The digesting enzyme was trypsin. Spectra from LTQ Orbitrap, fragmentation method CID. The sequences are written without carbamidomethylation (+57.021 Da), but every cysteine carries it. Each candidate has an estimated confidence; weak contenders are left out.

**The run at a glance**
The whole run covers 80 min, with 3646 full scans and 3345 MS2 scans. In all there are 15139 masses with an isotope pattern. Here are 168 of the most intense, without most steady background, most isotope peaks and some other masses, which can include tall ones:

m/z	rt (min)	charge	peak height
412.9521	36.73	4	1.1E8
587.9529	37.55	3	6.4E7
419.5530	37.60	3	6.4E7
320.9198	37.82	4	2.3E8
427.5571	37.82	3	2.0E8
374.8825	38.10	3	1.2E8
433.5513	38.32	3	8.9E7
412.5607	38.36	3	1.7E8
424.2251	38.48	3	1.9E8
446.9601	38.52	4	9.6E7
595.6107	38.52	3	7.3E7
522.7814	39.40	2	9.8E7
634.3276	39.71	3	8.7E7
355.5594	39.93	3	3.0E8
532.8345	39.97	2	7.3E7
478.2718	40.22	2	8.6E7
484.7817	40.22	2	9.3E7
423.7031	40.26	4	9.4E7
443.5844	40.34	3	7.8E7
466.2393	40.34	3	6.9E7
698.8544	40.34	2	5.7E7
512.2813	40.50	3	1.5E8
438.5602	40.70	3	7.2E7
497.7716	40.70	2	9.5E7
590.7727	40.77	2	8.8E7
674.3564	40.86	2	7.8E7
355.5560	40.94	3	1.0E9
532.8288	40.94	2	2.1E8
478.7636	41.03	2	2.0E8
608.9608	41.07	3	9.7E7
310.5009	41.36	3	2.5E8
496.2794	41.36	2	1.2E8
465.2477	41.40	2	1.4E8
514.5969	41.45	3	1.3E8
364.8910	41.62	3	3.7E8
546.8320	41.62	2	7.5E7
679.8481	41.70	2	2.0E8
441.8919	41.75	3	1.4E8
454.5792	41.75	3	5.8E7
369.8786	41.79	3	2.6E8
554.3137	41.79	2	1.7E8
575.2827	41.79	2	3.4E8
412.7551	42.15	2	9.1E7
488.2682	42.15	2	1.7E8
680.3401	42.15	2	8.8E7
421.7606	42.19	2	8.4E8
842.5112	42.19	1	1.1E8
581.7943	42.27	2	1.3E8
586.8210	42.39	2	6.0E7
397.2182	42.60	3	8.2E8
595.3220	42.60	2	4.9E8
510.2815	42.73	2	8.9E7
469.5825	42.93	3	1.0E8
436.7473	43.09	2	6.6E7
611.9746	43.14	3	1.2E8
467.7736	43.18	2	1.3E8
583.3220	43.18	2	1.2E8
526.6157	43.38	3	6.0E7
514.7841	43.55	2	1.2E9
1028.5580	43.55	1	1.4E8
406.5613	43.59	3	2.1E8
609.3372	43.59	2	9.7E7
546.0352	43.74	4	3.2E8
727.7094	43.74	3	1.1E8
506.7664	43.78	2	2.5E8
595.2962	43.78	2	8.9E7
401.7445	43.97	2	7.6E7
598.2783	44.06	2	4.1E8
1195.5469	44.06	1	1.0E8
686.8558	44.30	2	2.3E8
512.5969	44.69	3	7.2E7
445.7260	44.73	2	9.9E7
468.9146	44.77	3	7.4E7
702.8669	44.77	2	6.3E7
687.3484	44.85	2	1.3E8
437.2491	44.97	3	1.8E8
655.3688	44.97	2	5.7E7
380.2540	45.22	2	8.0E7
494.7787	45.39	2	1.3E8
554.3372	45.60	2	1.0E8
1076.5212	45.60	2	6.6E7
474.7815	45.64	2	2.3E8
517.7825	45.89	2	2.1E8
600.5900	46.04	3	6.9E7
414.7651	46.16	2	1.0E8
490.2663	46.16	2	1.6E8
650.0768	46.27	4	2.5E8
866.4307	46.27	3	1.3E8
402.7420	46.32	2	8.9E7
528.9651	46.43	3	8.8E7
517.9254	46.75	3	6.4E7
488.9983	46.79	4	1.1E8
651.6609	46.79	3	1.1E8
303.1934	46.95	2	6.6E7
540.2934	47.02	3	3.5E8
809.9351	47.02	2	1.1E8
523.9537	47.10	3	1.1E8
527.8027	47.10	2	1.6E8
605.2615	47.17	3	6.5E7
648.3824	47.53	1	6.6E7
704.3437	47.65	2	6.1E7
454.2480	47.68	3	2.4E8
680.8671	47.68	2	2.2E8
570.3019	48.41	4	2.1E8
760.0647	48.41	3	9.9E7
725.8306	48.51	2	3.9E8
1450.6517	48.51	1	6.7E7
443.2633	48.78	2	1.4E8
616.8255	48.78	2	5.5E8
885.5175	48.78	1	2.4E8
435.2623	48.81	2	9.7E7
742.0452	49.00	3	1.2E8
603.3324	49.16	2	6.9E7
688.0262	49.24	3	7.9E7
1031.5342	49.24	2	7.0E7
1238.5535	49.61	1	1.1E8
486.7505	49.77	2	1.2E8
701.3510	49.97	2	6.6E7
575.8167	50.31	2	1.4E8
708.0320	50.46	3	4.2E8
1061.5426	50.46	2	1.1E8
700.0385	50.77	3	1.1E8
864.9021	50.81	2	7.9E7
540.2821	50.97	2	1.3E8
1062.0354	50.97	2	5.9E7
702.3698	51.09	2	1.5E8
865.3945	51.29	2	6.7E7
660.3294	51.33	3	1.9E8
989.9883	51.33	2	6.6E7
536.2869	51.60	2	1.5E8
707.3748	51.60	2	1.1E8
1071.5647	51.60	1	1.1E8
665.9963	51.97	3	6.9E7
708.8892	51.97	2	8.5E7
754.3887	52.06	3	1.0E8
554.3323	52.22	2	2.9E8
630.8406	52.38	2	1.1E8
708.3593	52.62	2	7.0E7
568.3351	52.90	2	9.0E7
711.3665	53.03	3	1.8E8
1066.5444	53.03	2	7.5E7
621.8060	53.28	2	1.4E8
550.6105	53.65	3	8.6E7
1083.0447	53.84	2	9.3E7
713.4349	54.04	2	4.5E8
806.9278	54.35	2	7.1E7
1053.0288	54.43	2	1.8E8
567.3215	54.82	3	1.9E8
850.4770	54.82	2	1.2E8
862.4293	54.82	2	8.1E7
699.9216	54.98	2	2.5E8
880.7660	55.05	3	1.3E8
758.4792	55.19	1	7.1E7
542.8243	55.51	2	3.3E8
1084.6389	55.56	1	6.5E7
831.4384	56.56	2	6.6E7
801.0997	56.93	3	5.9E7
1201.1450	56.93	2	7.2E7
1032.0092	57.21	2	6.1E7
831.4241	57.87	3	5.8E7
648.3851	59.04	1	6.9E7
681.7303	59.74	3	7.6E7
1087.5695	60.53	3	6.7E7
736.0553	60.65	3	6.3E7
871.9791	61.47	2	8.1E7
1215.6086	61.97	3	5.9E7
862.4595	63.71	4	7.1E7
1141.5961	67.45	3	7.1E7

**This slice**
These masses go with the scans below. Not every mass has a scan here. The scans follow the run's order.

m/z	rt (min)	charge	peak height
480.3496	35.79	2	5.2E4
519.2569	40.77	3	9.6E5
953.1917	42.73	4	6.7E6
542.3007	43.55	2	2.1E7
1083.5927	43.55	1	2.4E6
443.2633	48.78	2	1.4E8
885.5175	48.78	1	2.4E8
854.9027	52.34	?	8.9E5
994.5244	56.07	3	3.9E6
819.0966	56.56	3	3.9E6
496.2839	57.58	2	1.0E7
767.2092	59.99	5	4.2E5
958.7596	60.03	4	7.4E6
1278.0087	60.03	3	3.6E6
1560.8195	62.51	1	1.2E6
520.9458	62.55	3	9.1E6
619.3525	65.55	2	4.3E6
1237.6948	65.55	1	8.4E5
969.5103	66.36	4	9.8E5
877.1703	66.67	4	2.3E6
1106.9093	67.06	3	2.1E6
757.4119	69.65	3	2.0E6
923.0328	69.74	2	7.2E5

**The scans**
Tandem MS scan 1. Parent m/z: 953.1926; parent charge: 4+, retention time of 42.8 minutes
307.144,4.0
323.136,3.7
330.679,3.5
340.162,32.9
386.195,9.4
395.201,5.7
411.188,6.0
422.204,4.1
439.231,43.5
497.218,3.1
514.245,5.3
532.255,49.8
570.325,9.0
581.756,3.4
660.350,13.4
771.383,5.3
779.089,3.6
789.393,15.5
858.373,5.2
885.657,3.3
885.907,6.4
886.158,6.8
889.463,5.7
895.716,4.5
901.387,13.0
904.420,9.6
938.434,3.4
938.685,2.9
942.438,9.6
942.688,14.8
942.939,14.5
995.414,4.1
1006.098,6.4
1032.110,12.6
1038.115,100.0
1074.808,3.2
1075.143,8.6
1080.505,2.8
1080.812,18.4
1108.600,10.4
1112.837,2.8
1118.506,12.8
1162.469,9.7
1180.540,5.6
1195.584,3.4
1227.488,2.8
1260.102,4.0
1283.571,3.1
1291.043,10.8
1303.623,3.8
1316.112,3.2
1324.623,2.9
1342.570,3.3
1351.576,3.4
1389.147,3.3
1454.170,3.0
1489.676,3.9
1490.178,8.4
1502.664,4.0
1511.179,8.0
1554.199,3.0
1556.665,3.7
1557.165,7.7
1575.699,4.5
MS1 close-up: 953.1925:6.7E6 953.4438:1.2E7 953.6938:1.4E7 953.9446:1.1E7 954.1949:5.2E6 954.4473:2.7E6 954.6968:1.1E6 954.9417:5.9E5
Labelled peaks:
ion	m/z
y2 +CK	307.144
y4 +PQ	532.255
y5 +K	660.350
y5^2+	330.679
y6 +E	789.393
y6^2+	395.201
y7 +D	904.420
y9^2+ +EE	581.756
y20^3+	858.373
y21^2+ +E	1351.576
y21^3+	901.387
y25^2+	1556.665
y25^3+	1038.115
y26^3+ +K	1080.812
y27^3+ +I	1118.506
y29^3+ +SV	1180.540
y29^4+	885.657
b6	570.325
b11	1108.600
b16^2+	889.463
b21^2+	1195.584
b22^2+ +E	1260.102
b23^2+ +E	1324.623
b24^2+ +E	1389.147
b26^2+ +ED	1511.179
b27^2+ +E	1575.699
y4-18	514.245
y6-18	771.383
y6-18^2+	386.195
y21-18^2+	1342.570
b4-18	340.162
b5-18	439.231
b23-17^2+	1316.112
b26-17^2+	1502.664
internal PPTD	411.188
y29^4+ M+1	885.907
y29^4+ M+2	886.158
y25^2+ M+1	1557.165
Proposed peptide: [Carbamyl]-GGLSVIKPPTDEQQQRPQEEEEEEEDEKPQCK [60%]

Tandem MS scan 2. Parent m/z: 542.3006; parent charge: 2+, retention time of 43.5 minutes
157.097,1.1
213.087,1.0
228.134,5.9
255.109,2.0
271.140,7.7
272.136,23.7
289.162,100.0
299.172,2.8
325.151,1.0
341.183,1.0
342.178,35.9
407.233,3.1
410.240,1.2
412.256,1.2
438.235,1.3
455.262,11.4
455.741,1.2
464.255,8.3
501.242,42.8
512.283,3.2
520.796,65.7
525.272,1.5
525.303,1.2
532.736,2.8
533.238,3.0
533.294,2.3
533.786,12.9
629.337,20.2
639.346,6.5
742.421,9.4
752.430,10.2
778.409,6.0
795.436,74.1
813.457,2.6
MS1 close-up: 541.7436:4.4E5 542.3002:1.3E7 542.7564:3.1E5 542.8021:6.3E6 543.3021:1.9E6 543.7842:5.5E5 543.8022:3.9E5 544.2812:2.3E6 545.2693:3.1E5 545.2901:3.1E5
Labelled peaks:
ion	m/z
y2 +NR	289.162
y4 +PD	501.242
y5 +K	629.337
y6 +L	742.421
y7 +A	813.457
y7^2+	407.233
y8^2+ +N	464.255
b1 +[Carbamyl]-L	157.097
b2 +N	271.140
b3 +A	342.178
b4 +L	455.262
b7 +KPD	795.436
y2-17	272.136
y8-17^2+	455.741
b3-17	325.151
b4-17	438.235
b7-17	778.409
p-18^2+	533.294
p-17^2+	533.786
internal PD	213.087
internal NAL	299.172
internal KPD	341.183
Proposed peptide: [Carbamyl]-LNALKPDNR [90%]

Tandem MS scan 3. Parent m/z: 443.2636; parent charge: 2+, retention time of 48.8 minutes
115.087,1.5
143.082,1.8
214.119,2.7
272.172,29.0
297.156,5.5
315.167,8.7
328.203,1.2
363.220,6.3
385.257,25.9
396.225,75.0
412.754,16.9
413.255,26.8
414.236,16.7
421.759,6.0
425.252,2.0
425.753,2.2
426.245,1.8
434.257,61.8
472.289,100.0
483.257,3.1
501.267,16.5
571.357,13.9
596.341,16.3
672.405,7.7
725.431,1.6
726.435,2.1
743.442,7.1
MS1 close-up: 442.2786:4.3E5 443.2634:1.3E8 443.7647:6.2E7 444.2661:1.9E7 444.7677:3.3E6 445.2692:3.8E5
Labelled peaks:
ion	m/z
y2 +PR	272.172
y3 +L	385.257
y4 +S	472.289
y5 +V	571.357
y6 +T	672.405
y7 +A	743.442
b1 +[Carbamyl]-V	143.082
b2 +A	214.119
b3 +T	315.167
b4 +V	414.236
b5 +S	501.267
y7-18	725.431
y7-18^2+	363.220
b3-18	297.156
b4-18	396.225
b5-18	483.257
b6-18	596.341
a1	115.087
p-18^2+	434.257
Proposed peptide: [Carbamyl]-VATVSLPR [90%]

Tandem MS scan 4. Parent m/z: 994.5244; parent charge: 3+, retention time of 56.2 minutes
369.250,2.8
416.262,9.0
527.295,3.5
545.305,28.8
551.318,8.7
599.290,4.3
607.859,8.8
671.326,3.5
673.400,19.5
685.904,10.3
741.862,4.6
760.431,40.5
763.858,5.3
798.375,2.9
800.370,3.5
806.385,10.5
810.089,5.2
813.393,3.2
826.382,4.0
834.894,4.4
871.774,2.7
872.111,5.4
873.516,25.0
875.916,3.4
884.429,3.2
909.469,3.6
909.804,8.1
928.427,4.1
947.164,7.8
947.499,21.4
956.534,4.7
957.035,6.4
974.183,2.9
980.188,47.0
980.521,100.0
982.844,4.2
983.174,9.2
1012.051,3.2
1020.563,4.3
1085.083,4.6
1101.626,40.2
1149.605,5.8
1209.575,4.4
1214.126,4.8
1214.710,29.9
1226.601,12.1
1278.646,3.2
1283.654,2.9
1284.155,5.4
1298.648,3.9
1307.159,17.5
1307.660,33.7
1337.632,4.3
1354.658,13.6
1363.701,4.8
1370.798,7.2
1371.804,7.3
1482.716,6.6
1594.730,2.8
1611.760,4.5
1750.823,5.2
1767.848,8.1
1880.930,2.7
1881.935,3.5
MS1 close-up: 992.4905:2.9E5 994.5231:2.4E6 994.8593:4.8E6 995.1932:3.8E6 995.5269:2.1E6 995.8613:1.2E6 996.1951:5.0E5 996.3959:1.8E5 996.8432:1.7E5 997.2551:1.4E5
Labelled peaks:
ion	m/z
y3 +QIR	416.262
y4 +E	545.305
y5 +K	673.400
y6 +S	760.431
y7 +L	873.516
y9 +VE	1101.626
y9^2+	551.318
y10 +I	1214.710
y10^2+	607.859
y12 +GV	1370.798
y12^2+	685.904
y16^2+	956.534
y17^2+ +Q	1020.563
y18^2+ +E	1085.083
y19^2+ +E	1149.605
y20^2+ +E	1214.126
y21^2+ +E	1278.646
y22^2+ +G	1307.159
y22^3+	871.774
y23^2+ +L	1363.701
y23^3+	909.469
y24^3+ +L	947.164
b3 +[Carbamyl]-VLL	369.250
b7	813.393
b10 +EQR	1226.601
b11 +Q	1354.658
b12 +Q	1482.716
b12^2+	741.862
b13 +E	1611.760
b13^2+	806.385
b14^2+ +G	834.894
b15 +V	1767.848
b15^2+	884.429
b16 +I	1880.930
b22^2+	1283.654
y4-18	527.295
y17-17^2+	1012.051
y22-17^2+	1298.648
b10-17	1209.575
b11-17	1337.632
b13-17	1594.730
b14-17^2+	826.382
b15-17	1750.823
b15-17^2+	875.916
y22^3+ M+1	872.111
y23^3+ M+1	909.804
y24^3+ M+1	947.499
y16^2+ M+1	957.035
b22^2+ M+1	1284.155
y22^2+ M+1	1307.660
y12 M+1	1371.804
b16 M+1	1881.935
Proposed peptide: [Carbamyl]-VLLGEEEEQRQQEGVIVELSKEQIR [60%]

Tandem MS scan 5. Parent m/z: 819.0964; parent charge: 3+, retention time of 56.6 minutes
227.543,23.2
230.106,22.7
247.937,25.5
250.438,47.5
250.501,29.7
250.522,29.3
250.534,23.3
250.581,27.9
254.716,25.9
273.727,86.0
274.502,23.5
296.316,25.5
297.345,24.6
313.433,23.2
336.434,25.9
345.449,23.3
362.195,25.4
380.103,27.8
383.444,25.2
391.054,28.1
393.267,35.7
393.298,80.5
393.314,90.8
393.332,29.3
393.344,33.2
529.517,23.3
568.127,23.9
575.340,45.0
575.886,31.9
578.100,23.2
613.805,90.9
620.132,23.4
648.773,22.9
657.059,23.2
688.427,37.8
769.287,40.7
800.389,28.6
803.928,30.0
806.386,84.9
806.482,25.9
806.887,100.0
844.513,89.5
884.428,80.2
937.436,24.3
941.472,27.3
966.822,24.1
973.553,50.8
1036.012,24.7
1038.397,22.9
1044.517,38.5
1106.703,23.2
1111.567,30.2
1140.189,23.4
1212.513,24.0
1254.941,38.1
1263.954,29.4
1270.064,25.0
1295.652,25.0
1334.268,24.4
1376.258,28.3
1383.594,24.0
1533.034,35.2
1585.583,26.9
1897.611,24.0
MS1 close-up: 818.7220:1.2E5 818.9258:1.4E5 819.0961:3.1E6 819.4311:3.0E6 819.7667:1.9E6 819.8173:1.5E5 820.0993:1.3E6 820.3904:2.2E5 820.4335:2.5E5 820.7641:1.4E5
Labelled peaks:
ion	m/z
y5	575.340
y6 +I	688.427
y8 +GV	844.513
y9 +E	973.553
b10^2+	613.805
b13^2+ +QQE	806.386
b15^2+ +GV	884.428
b19^2+	1111.567
b13^2+ M+1	806.887
Proposed peptide: [Carbamyl]-VLLGEEEEQRQQEGVIVELSK [30%]

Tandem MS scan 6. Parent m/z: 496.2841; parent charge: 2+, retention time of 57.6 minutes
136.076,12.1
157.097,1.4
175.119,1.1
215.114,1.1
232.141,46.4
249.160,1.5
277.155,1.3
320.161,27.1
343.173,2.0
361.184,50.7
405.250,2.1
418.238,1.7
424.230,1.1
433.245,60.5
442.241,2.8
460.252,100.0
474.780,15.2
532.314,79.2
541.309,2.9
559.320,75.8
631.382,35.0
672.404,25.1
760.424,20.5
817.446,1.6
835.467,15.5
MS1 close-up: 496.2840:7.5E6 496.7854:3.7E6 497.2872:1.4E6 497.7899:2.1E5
Labelled peaks: none made
Proposed peptide: no confident match

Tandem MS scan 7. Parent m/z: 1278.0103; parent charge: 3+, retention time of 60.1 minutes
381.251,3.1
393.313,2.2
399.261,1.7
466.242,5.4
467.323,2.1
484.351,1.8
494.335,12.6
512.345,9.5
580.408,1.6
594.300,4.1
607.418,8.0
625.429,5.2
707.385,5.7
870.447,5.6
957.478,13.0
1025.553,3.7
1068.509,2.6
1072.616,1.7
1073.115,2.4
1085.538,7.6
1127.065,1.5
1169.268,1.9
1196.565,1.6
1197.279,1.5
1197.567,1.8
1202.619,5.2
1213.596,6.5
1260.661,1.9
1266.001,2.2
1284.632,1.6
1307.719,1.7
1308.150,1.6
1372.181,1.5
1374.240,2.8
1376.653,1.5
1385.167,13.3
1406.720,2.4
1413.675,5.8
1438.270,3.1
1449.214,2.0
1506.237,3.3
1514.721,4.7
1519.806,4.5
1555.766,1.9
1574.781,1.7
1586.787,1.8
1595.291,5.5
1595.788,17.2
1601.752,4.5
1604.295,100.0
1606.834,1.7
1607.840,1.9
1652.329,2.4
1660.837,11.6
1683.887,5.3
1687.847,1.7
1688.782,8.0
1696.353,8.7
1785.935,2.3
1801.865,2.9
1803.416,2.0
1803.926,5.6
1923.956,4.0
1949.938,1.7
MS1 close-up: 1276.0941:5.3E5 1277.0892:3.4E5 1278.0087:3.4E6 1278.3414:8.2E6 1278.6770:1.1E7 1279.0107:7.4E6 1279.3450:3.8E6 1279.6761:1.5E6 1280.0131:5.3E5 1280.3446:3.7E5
Labelled peaks:
ion	m/z
y4	466.242
y5 +Q	594.300
y6 +L	707.385
y7 +Y	870.447
y8 +S	957.478
y9 +Q	1085.538
y10 +Q	1213.596
y11 +A	1284.632
y12 +E	1413.675
y13 +T	1514.721
y14 +S	1601.752
y15 +S	1688.782
y16 +L	1801.865
y24^2+	1385.167
y25^2+ +K	1449.214
y26^2+ +N	1506.237
y27^2+ +V	1555.766
y28^2+ +P	1604.295
y29^2+ +I	1660.837
y30^2+ +A	1696.353
y32^2+ +TL	1803.416
y32^3+	1202.619
b5	512.345
b6 +I	625.429
b19^2+	1072.616
b25^2+	1374.240
b26^2+ +Q	1438.270
b30^2+	1683.887
b32^2+ +GF	1785.935
y9-17	1068.509
y10-17	1196.565
y24-17^2+	1376.653
y28-18^2+	1595.291
y28-17^2+	1595.788
y29-17^2+	1652.329
y30-17^2+	1687.847
b5-18	494.335
b6-18	607.418
a5	484.351
internal AIPV	381.251
internal ITLA	399.261
b19^2+ M+1	1073.115
y10-17 M+1	1197.567
y32^2+ M+1	1803.926
Proposed peptide: LITLAIPVNKPGRFESFFLSSTEAQQSYLQGFSR [99%]

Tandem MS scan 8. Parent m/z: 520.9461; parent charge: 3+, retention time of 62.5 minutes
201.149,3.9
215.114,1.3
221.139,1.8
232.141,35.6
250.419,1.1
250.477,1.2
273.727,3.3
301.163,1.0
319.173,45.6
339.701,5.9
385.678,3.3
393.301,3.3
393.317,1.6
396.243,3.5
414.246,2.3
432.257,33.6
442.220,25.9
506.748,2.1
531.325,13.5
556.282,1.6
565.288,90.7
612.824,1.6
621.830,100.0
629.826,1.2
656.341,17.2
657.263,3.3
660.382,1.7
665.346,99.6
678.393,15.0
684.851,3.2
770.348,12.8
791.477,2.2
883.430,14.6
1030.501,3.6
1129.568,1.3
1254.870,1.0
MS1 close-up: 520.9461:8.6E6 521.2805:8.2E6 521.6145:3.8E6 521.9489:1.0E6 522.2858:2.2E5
Labelled peaks:
ion	m/z
y5	678.393
y5^2+	339.701
y6 +L	791.477
y6^2+	396.243
b6	770.348
b6^2+	385.678
b7 +L	883.430
b7^2+	442.220
y5-18	660.382
Proposed peptide: EQFLDHLLDRFK [90%]

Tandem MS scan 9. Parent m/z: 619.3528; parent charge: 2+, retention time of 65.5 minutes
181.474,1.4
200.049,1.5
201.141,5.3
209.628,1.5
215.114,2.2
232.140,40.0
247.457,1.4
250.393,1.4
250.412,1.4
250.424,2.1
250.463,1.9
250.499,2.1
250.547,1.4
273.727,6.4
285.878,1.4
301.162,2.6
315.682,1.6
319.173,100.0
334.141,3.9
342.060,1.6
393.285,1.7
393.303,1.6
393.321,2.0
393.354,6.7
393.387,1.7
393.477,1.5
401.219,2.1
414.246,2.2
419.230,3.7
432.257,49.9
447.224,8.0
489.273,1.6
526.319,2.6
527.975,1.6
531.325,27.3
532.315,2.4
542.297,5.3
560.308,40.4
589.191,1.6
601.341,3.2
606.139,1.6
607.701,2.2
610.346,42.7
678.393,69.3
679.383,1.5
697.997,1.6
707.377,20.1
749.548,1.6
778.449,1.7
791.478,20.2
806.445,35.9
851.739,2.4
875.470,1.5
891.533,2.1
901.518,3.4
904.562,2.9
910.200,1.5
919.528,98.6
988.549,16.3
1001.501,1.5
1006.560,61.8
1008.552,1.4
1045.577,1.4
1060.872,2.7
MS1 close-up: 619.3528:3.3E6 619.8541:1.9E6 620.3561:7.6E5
Labelled peaks:
ion	m/z
y2 +GR	232.140
y3 +S	319.173
y4 +L	432.257
y5 +V	531.325
y6 +F	678.393
y7 +L	791.478
y8 +L	904.562
y9^2+ +F	526.319
b3 +ADF	334.141
b4 +L	447.224
b5 +L	560.308
b6 +F	707.377
b7 +V	806.445
b8 +L	919.528
b9 +S	1006.560
y2-17	215.114
y3-18	301.162
y4-18	414.246
b5-18	542.297
b8-18	901.518
b9-18	988.549
b10-18	1045.577
a4	419.230
a5	532.315
a6	679.383
a7	778.449
a8	891.533
p-18^2+	610.346
internal DFLL	489.273
Proposed peptide: ADFLLFVLSGR [99%]

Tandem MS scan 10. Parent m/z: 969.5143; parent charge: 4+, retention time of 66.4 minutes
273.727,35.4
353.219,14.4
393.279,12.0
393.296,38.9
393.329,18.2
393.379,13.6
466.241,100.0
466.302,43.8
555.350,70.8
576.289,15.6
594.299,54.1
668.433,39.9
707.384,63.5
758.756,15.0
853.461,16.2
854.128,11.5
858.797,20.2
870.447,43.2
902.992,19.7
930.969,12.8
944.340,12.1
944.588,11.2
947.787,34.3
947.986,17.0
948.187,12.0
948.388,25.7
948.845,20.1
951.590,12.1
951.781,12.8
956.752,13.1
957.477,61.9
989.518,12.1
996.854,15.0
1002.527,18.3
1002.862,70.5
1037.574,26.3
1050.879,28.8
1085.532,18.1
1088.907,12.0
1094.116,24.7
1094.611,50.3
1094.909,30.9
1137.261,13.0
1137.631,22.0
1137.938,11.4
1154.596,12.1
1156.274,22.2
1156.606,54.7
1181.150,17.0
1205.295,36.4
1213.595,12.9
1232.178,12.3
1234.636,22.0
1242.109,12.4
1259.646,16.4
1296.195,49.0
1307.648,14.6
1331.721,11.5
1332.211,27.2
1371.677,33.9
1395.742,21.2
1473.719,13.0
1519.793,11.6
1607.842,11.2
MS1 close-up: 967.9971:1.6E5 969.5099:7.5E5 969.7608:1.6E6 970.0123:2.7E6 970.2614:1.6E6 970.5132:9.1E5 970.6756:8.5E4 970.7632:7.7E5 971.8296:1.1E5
Labelled peaks:
ion	m/z
y4	466.241
y5 +Q	594.299
y6 +L	707.384
y7 +Y	870.447
y8 +S	957.477
y9 +Q	1085.532
y10 +Q	1213.595
b5	555.350
b6 +I	668.433
b18^2+	1037.574
b19^2+ +L	1094.116
b20^2+ +S	1137.631
b20^3+	758.756
b21^2+ +S	1181.150
b23^2+ +TE	1296.195
b24^2+ +A	1331.721
b25^2+ +Q	1395.742
b27^3+ +QS	1002.527
b30^3+ +YLQ	1137.261
b31^3+ +G	1156.274
b32^3+ +F	1205.295
y5-18	576.289
b3-18	353.219
b4-18	466.302
b19^2+ M+1	1094.611
b31^3+ M+1	1156.606
Proposed peptide: [Carbamyl]-LITLAIPVNKPGRFESFFLSSTEAQQSYLQGFSR [30%]

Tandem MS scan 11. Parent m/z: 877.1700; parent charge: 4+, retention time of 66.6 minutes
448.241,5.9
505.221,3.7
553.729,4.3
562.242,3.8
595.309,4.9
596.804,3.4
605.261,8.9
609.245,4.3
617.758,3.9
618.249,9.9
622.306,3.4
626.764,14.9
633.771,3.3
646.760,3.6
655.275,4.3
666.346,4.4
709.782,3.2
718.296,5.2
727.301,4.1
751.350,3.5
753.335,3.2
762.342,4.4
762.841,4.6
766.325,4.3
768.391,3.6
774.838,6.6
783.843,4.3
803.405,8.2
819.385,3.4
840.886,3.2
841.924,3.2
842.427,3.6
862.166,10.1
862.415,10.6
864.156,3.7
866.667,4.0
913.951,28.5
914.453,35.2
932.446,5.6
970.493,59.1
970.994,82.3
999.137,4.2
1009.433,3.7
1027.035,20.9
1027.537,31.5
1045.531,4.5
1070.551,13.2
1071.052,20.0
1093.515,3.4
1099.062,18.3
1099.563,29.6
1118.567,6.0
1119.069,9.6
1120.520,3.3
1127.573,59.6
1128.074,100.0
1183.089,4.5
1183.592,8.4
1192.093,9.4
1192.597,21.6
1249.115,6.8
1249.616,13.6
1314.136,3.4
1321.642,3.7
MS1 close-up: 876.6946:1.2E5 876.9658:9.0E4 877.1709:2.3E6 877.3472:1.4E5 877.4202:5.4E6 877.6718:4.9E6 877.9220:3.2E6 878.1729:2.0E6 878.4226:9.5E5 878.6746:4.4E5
Labelled peaks:
ion	m/z
y4	448.241
y5 +F	595.309
y6 +A	666.346
y7 +H	803.405
y8 +E	932.446
y9 +L	1045.531
y10 +F	1192.597
y10^2+	596.804
y11 +E	1321.642
y13^2+ +TL	768.391
y14^2+ +F	841.924
y16^2+ +SG	913.951
y17^2+ +L	970.493
y18^2+ +I	1027.035
y19^2+ +S	1070.551
y20^2+ +G	1099.062
y21^2+ +G	1127.573
y22^2+ +E	1192.093
y23^2+ +N	1249.115
b5	622.306
b6 +E	751.350
b8 +EE	1009.433
b8^2+	505.221
b9^2+ +N	562.242
b10^2+ +E	626.764
b11^2+ +G	655.275
b13^2+ +GS	727.301
b14^2+ +I	783.843
b30^3+	1120.520
y21-18^2+	1118.567
y21-17^2+	1119.069
y22-18^2+	1183.089
y22-17^2+	1183.592
b9-17^2+	553.729
b10-18^2+	617.758
b10-17^2+	618.249
b11-17^2+	646.760
b13-18^2+	718.296
b14-18^2+	774.838
y14^2+ M+1	842.427
y16^2+ M+1	914.453
y17^2+ M+1	970.994
y18^2+ M+1	1027.537
y19^2+ M+1	1071.052
y20^2+ M+1	1099.563
y21^2+ M+1	1128.074
y23^2+ M+1	1249.616
Proposed peptide: [Carbamyl]-GKHQQEEENEGGSILSGFTLEFLEHAFSVDK [60%]

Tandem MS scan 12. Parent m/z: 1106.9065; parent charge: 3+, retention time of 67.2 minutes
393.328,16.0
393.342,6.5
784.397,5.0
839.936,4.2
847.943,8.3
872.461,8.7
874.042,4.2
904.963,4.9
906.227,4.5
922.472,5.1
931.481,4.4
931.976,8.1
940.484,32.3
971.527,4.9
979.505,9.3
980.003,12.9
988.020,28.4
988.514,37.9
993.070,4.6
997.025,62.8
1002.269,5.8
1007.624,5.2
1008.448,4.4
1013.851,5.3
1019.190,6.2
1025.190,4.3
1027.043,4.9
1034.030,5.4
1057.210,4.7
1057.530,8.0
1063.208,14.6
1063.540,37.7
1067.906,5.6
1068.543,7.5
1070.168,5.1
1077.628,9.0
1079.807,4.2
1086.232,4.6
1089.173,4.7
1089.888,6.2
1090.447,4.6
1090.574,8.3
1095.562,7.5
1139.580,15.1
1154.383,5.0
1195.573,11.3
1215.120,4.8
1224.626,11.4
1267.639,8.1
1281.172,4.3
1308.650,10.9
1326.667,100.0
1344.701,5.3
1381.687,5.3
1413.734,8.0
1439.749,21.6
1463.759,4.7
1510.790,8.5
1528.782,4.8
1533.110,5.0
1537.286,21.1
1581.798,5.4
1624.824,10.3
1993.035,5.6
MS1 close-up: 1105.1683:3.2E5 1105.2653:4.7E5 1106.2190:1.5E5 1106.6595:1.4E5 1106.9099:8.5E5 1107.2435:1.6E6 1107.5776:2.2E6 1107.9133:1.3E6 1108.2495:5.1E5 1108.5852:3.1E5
Labelled peaks:
ion	m/z
y7	872.461
y8 +V	971.527
y11 +PEE	1326.667
y12 +L	1439.749
y13 +A	1510.790
y14 +N	1624.824
y20^2+	1090.574
b7	784.397
b10 +GNL	1068.543
b11 +A	1139.580
b13 +GA	1267.639
b14 +N	1381.687
b16 +SL	1581.798
b17^2+ +L	847.943
b18^2+ +N	904.963
b19^2+ +A	940.484
b20 +L	1993.035
b20^2+	997.025
b26^2+	1344.701
b28^2+ +HT	1463.759
b29^2+ +F	1537.286
y11-18	1308.650
b19-18^2+	931.481
b19-17^2+	931.976
b20-18^2+	988.020
b20-17^2+	988.514
b24-18^2+	1215.120
b29-17^2+	1528.782
Proposed peptide: TNDRPSIGNLAGANSLLNALPEEVIQHTFNL [99%]

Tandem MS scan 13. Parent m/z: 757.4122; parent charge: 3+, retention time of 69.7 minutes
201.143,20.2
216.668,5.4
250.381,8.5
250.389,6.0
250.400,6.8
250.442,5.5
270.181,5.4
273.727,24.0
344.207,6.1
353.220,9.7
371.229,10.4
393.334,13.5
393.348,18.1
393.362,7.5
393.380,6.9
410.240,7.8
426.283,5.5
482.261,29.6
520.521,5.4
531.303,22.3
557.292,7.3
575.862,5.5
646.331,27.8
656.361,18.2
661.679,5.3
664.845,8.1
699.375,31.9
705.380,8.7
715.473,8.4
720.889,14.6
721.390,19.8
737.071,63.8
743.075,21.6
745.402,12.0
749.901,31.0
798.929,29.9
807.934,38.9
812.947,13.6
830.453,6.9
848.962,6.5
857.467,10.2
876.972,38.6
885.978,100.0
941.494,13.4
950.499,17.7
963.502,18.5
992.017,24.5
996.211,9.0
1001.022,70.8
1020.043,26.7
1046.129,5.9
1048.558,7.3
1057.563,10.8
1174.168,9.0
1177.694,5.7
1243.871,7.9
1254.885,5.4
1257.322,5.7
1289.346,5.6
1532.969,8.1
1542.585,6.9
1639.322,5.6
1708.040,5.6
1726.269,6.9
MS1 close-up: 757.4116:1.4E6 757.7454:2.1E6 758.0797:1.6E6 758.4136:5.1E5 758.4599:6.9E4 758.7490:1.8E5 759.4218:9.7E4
Labelled peaks:
ion	m/z
y5^2+	344.207
y14^2+	807.934
y15^2+ +V	857.467
y16^2+ +G	885.978
y17^2+ +E	950.499
y18^2+ +T	1001.022
y19^2+ +I	1057.563
y19^3+	705.380
b2 +[Carbamyl]-LI	270.181
b3 +T	371.229
b5 +EG	557.292
b6 +V	656.361
b19^2+	1048.558
y14-18^2+	798.929
y15-17^2+	848.962
y16-18^2+	876.972
y17-18^2+	941.494
y18-18^2+	992.017
b3-18	353.220
b4-18	482.261
Proposed peptide: [Carbamyl]-LITEGVDTLEGLALDWIGRR [40%]

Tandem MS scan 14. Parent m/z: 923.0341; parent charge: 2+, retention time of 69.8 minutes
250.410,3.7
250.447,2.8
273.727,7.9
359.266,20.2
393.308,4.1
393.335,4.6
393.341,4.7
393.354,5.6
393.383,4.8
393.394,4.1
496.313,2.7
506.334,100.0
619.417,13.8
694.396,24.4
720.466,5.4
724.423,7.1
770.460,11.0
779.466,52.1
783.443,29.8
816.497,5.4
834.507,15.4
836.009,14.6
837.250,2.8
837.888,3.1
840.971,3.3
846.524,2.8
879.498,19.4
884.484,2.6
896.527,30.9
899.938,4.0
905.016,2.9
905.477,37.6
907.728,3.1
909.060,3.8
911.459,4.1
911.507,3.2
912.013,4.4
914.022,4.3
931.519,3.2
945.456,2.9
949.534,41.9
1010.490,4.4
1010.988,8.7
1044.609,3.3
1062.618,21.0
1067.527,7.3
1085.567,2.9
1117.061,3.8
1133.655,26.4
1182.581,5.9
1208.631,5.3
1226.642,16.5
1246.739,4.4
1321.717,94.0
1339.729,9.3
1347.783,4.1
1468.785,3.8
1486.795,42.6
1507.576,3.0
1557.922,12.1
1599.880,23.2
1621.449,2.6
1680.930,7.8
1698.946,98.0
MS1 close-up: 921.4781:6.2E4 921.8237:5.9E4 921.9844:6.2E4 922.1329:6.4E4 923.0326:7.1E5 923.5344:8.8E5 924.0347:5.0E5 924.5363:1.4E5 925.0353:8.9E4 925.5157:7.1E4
Labelled peaks:
ion	m/z
y3 +LVK	359.266
y4 +F	506.334
y5 +L	619.417
y6 +T	720.466
y7 +N	834.507
y8 +D	949.534
y9 +L	1062.618
y10 +A	1133.655
y11 +L	1246.739
y12 +T	1347.783
y14 +PI	1557.922
y14^2+	779.466
y15^2+ +I	836.009
b7	783.443
b8 +L	896.527
b11 +DNT	1226.642
b12 +L	1339.729
b13 +F	1486.795
b14 +L	1599.880
b15 +V	1698.946
y7-18	816.497
y8-18	931.519
y9-18	1044.609
y14-18^2+	770.460
b6-18	694.396
b11-18	1208.631
b12-18	1321.717
b13-18	1468.785
b15-18	1680.930
p-18^2+	914.022
internal PITLA	496.313
Proposed peptide: [Carbamyl]-MIPITLALDNTLFLVK [90%]

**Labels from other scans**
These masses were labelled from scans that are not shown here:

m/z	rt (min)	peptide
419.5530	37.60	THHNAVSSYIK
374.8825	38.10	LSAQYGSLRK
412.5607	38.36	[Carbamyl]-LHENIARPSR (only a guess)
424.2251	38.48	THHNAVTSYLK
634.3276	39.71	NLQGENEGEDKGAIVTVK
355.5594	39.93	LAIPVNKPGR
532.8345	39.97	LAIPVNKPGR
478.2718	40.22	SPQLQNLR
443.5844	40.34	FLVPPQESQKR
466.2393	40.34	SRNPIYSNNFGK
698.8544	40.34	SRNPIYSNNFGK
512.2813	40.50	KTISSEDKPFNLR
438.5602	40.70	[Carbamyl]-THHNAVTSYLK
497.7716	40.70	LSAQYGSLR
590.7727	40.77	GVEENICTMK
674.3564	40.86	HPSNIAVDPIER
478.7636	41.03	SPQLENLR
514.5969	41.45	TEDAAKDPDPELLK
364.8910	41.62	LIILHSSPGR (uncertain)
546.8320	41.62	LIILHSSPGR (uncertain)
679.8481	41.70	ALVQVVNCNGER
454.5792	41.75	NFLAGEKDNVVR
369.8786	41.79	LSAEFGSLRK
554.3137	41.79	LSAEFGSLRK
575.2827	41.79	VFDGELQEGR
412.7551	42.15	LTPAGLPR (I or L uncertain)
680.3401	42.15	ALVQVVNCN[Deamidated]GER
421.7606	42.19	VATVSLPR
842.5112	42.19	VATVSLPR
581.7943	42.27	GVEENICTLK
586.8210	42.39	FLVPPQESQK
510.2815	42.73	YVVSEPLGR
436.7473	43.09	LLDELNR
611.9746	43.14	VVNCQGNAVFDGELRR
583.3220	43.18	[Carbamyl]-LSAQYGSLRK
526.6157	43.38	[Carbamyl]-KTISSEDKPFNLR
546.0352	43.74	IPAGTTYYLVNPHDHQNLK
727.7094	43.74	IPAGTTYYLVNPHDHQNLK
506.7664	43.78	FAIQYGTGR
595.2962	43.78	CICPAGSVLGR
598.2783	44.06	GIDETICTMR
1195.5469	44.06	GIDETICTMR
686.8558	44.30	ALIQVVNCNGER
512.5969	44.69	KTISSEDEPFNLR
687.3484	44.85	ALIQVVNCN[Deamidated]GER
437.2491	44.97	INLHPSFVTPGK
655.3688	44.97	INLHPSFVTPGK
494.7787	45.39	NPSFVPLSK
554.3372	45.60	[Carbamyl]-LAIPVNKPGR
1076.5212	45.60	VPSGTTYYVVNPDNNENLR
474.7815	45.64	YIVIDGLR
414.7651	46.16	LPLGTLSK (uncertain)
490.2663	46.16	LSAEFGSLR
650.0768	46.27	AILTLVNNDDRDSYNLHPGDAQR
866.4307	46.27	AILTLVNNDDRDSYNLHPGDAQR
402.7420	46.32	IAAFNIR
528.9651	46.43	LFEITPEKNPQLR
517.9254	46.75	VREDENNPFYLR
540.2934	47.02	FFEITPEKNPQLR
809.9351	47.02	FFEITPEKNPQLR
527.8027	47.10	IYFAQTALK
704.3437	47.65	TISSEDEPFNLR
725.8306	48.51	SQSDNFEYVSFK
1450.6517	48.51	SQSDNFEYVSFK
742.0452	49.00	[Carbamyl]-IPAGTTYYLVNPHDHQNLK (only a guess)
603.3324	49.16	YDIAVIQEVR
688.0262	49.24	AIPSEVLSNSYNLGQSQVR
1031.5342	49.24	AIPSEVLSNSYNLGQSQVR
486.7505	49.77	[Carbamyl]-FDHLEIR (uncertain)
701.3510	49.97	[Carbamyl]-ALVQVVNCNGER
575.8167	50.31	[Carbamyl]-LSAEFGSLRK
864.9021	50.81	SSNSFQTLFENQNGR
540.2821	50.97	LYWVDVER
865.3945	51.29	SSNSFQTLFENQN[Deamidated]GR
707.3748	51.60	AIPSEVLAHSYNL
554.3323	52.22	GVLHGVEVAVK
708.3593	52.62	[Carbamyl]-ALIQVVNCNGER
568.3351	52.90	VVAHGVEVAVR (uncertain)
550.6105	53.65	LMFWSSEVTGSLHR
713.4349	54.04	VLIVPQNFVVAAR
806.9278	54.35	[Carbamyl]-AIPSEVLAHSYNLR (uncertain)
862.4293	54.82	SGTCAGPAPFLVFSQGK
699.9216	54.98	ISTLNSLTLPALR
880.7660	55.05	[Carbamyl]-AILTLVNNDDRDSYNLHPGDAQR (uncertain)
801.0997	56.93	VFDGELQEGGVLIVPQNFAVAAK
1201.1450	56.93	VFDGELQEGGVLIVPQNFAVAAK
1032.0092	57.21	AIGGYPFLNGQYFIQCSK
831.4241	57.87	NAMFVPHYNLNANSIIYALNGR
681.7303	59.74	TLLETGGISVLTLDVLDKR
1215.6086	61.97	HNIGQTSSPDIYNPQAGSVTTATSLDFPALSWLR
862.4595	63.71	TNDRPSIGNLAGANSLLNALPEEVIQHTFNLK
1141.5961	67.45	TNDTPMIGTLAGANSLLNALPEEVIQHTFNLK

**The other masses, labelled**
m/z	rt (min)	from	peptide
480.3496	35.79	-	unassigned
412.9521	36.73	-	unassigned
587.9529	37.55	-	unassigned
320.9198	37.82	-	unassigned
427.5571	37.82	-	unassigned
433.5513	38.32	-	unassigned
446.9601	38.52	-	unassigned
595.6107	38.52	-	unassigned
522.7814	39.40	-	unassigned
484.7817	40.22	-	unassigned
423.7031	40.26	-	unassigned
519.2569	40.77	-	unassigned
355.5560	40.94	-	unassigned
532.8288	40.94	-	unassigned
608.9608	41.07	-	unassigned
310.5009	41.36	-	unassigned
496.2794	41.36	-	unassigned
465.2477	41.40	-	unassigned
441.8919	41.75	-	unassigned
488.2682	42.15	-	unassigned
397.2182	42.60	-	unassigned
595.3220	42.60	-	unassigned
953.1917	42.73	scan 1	[Carbamyl]-GGLSVIKPPTDEQQQRPQEEEEEEEDEKPQCK (uncertain)
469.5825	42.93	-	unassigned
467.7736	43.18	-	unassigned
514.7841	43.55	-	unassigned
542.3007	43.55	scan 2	[Carbamyl]-LNALKPDNR
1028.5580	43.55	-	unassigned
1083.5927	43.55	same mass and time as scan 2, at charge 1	[Carbamyl]-LNALKPDNR
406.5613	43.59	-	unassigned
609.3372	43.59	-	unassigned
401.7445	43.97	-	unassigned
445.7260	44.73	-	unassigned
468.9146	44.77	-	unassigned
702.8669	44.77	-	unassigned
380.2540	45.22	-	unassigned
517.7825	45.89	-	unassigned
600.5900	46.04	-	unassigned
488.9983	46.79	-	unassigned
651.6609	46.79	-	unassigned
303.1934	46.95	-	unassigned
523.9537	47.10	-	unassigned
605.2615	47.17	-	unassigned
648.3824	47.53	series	probably a PEG-type polymer or detergent, in a series with steps of C2H4O
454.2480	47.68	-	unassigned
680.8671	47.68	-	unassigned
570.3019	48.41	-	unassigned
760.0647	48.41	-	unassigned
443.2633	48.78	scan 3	[Carbamyl]-VATVSLPR
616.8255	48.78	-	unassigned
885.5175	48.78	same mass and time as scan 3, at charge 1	[Carbamyl]-VATVSLPR
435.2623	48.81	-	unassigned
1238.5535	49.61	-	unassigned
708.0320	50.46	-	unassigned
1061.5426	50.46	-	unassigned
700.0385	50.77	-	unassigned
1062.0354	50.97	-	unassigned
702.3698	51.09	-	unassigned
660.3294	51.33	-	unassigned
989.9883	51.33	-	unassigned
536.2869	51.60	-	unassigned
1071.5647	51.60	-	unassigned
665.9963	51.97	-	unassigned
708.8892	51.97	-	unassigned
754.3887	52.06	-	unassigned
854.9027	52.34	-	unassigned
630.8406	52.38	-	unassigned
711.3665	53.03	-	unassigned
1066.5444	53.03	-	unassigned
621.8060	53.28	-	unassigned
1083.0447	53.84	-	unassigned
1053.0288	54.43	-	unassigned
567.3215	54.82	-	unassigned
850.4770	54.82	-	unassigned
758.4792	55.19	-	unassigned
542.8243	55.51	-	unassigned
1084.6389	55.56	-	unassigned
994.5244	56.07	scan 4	[Carbamyl]-VLLGEEEEQRQQEGVIVELSKEQIR (uncertain)
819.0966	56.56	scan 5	[Carbamyl]-VLLGEEEEQRQQEGVIVELSK (only a guess)
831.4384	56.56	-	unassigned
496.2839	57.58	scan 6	unassigned
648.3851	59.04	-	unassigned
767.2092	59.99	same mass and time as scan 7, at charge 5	LITLAIPVNKPGRFESFFLSSTEAQQSYLQGFSR
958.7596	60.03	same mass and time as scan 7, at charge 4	LITLAIPVNKPGRFESFFLSSTEAQQSYLQGFSR
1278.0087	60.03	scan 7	LITLAIPVNKPGRFESFFLSSTEAQQSYLQGFSR
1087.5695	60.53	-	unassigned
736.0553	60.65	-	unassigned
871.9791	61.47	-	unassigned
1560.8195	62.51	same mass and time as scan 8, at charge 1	EQFLDHLLDRFK
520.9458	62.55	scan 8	EQFLDHLLDRFK
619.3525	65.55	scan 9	ADFLLFVLSGR
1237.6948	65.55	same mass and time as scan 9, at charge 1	ADFLLFVLSGR
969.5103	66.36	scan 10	[Carbamyl]-LITLAIPVNKPGRFESFFLSSTEAQQSYLQGFSR (only a guess)
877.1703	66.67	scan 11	[Carbamyl]-GKHQQEEENEGGSILSGFTLEFLEHAFSVDK (uncertain)
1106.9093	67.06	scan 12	TNDRPSIGNLAGANSLLNALPEEVIQHTFNL
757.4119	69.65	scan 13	[Carbamyl]-LITEGVDTLEGLALDWIGRR (only a guess)
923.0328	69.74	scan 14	[Carbamyl]-MIPITLALDNTLFLVK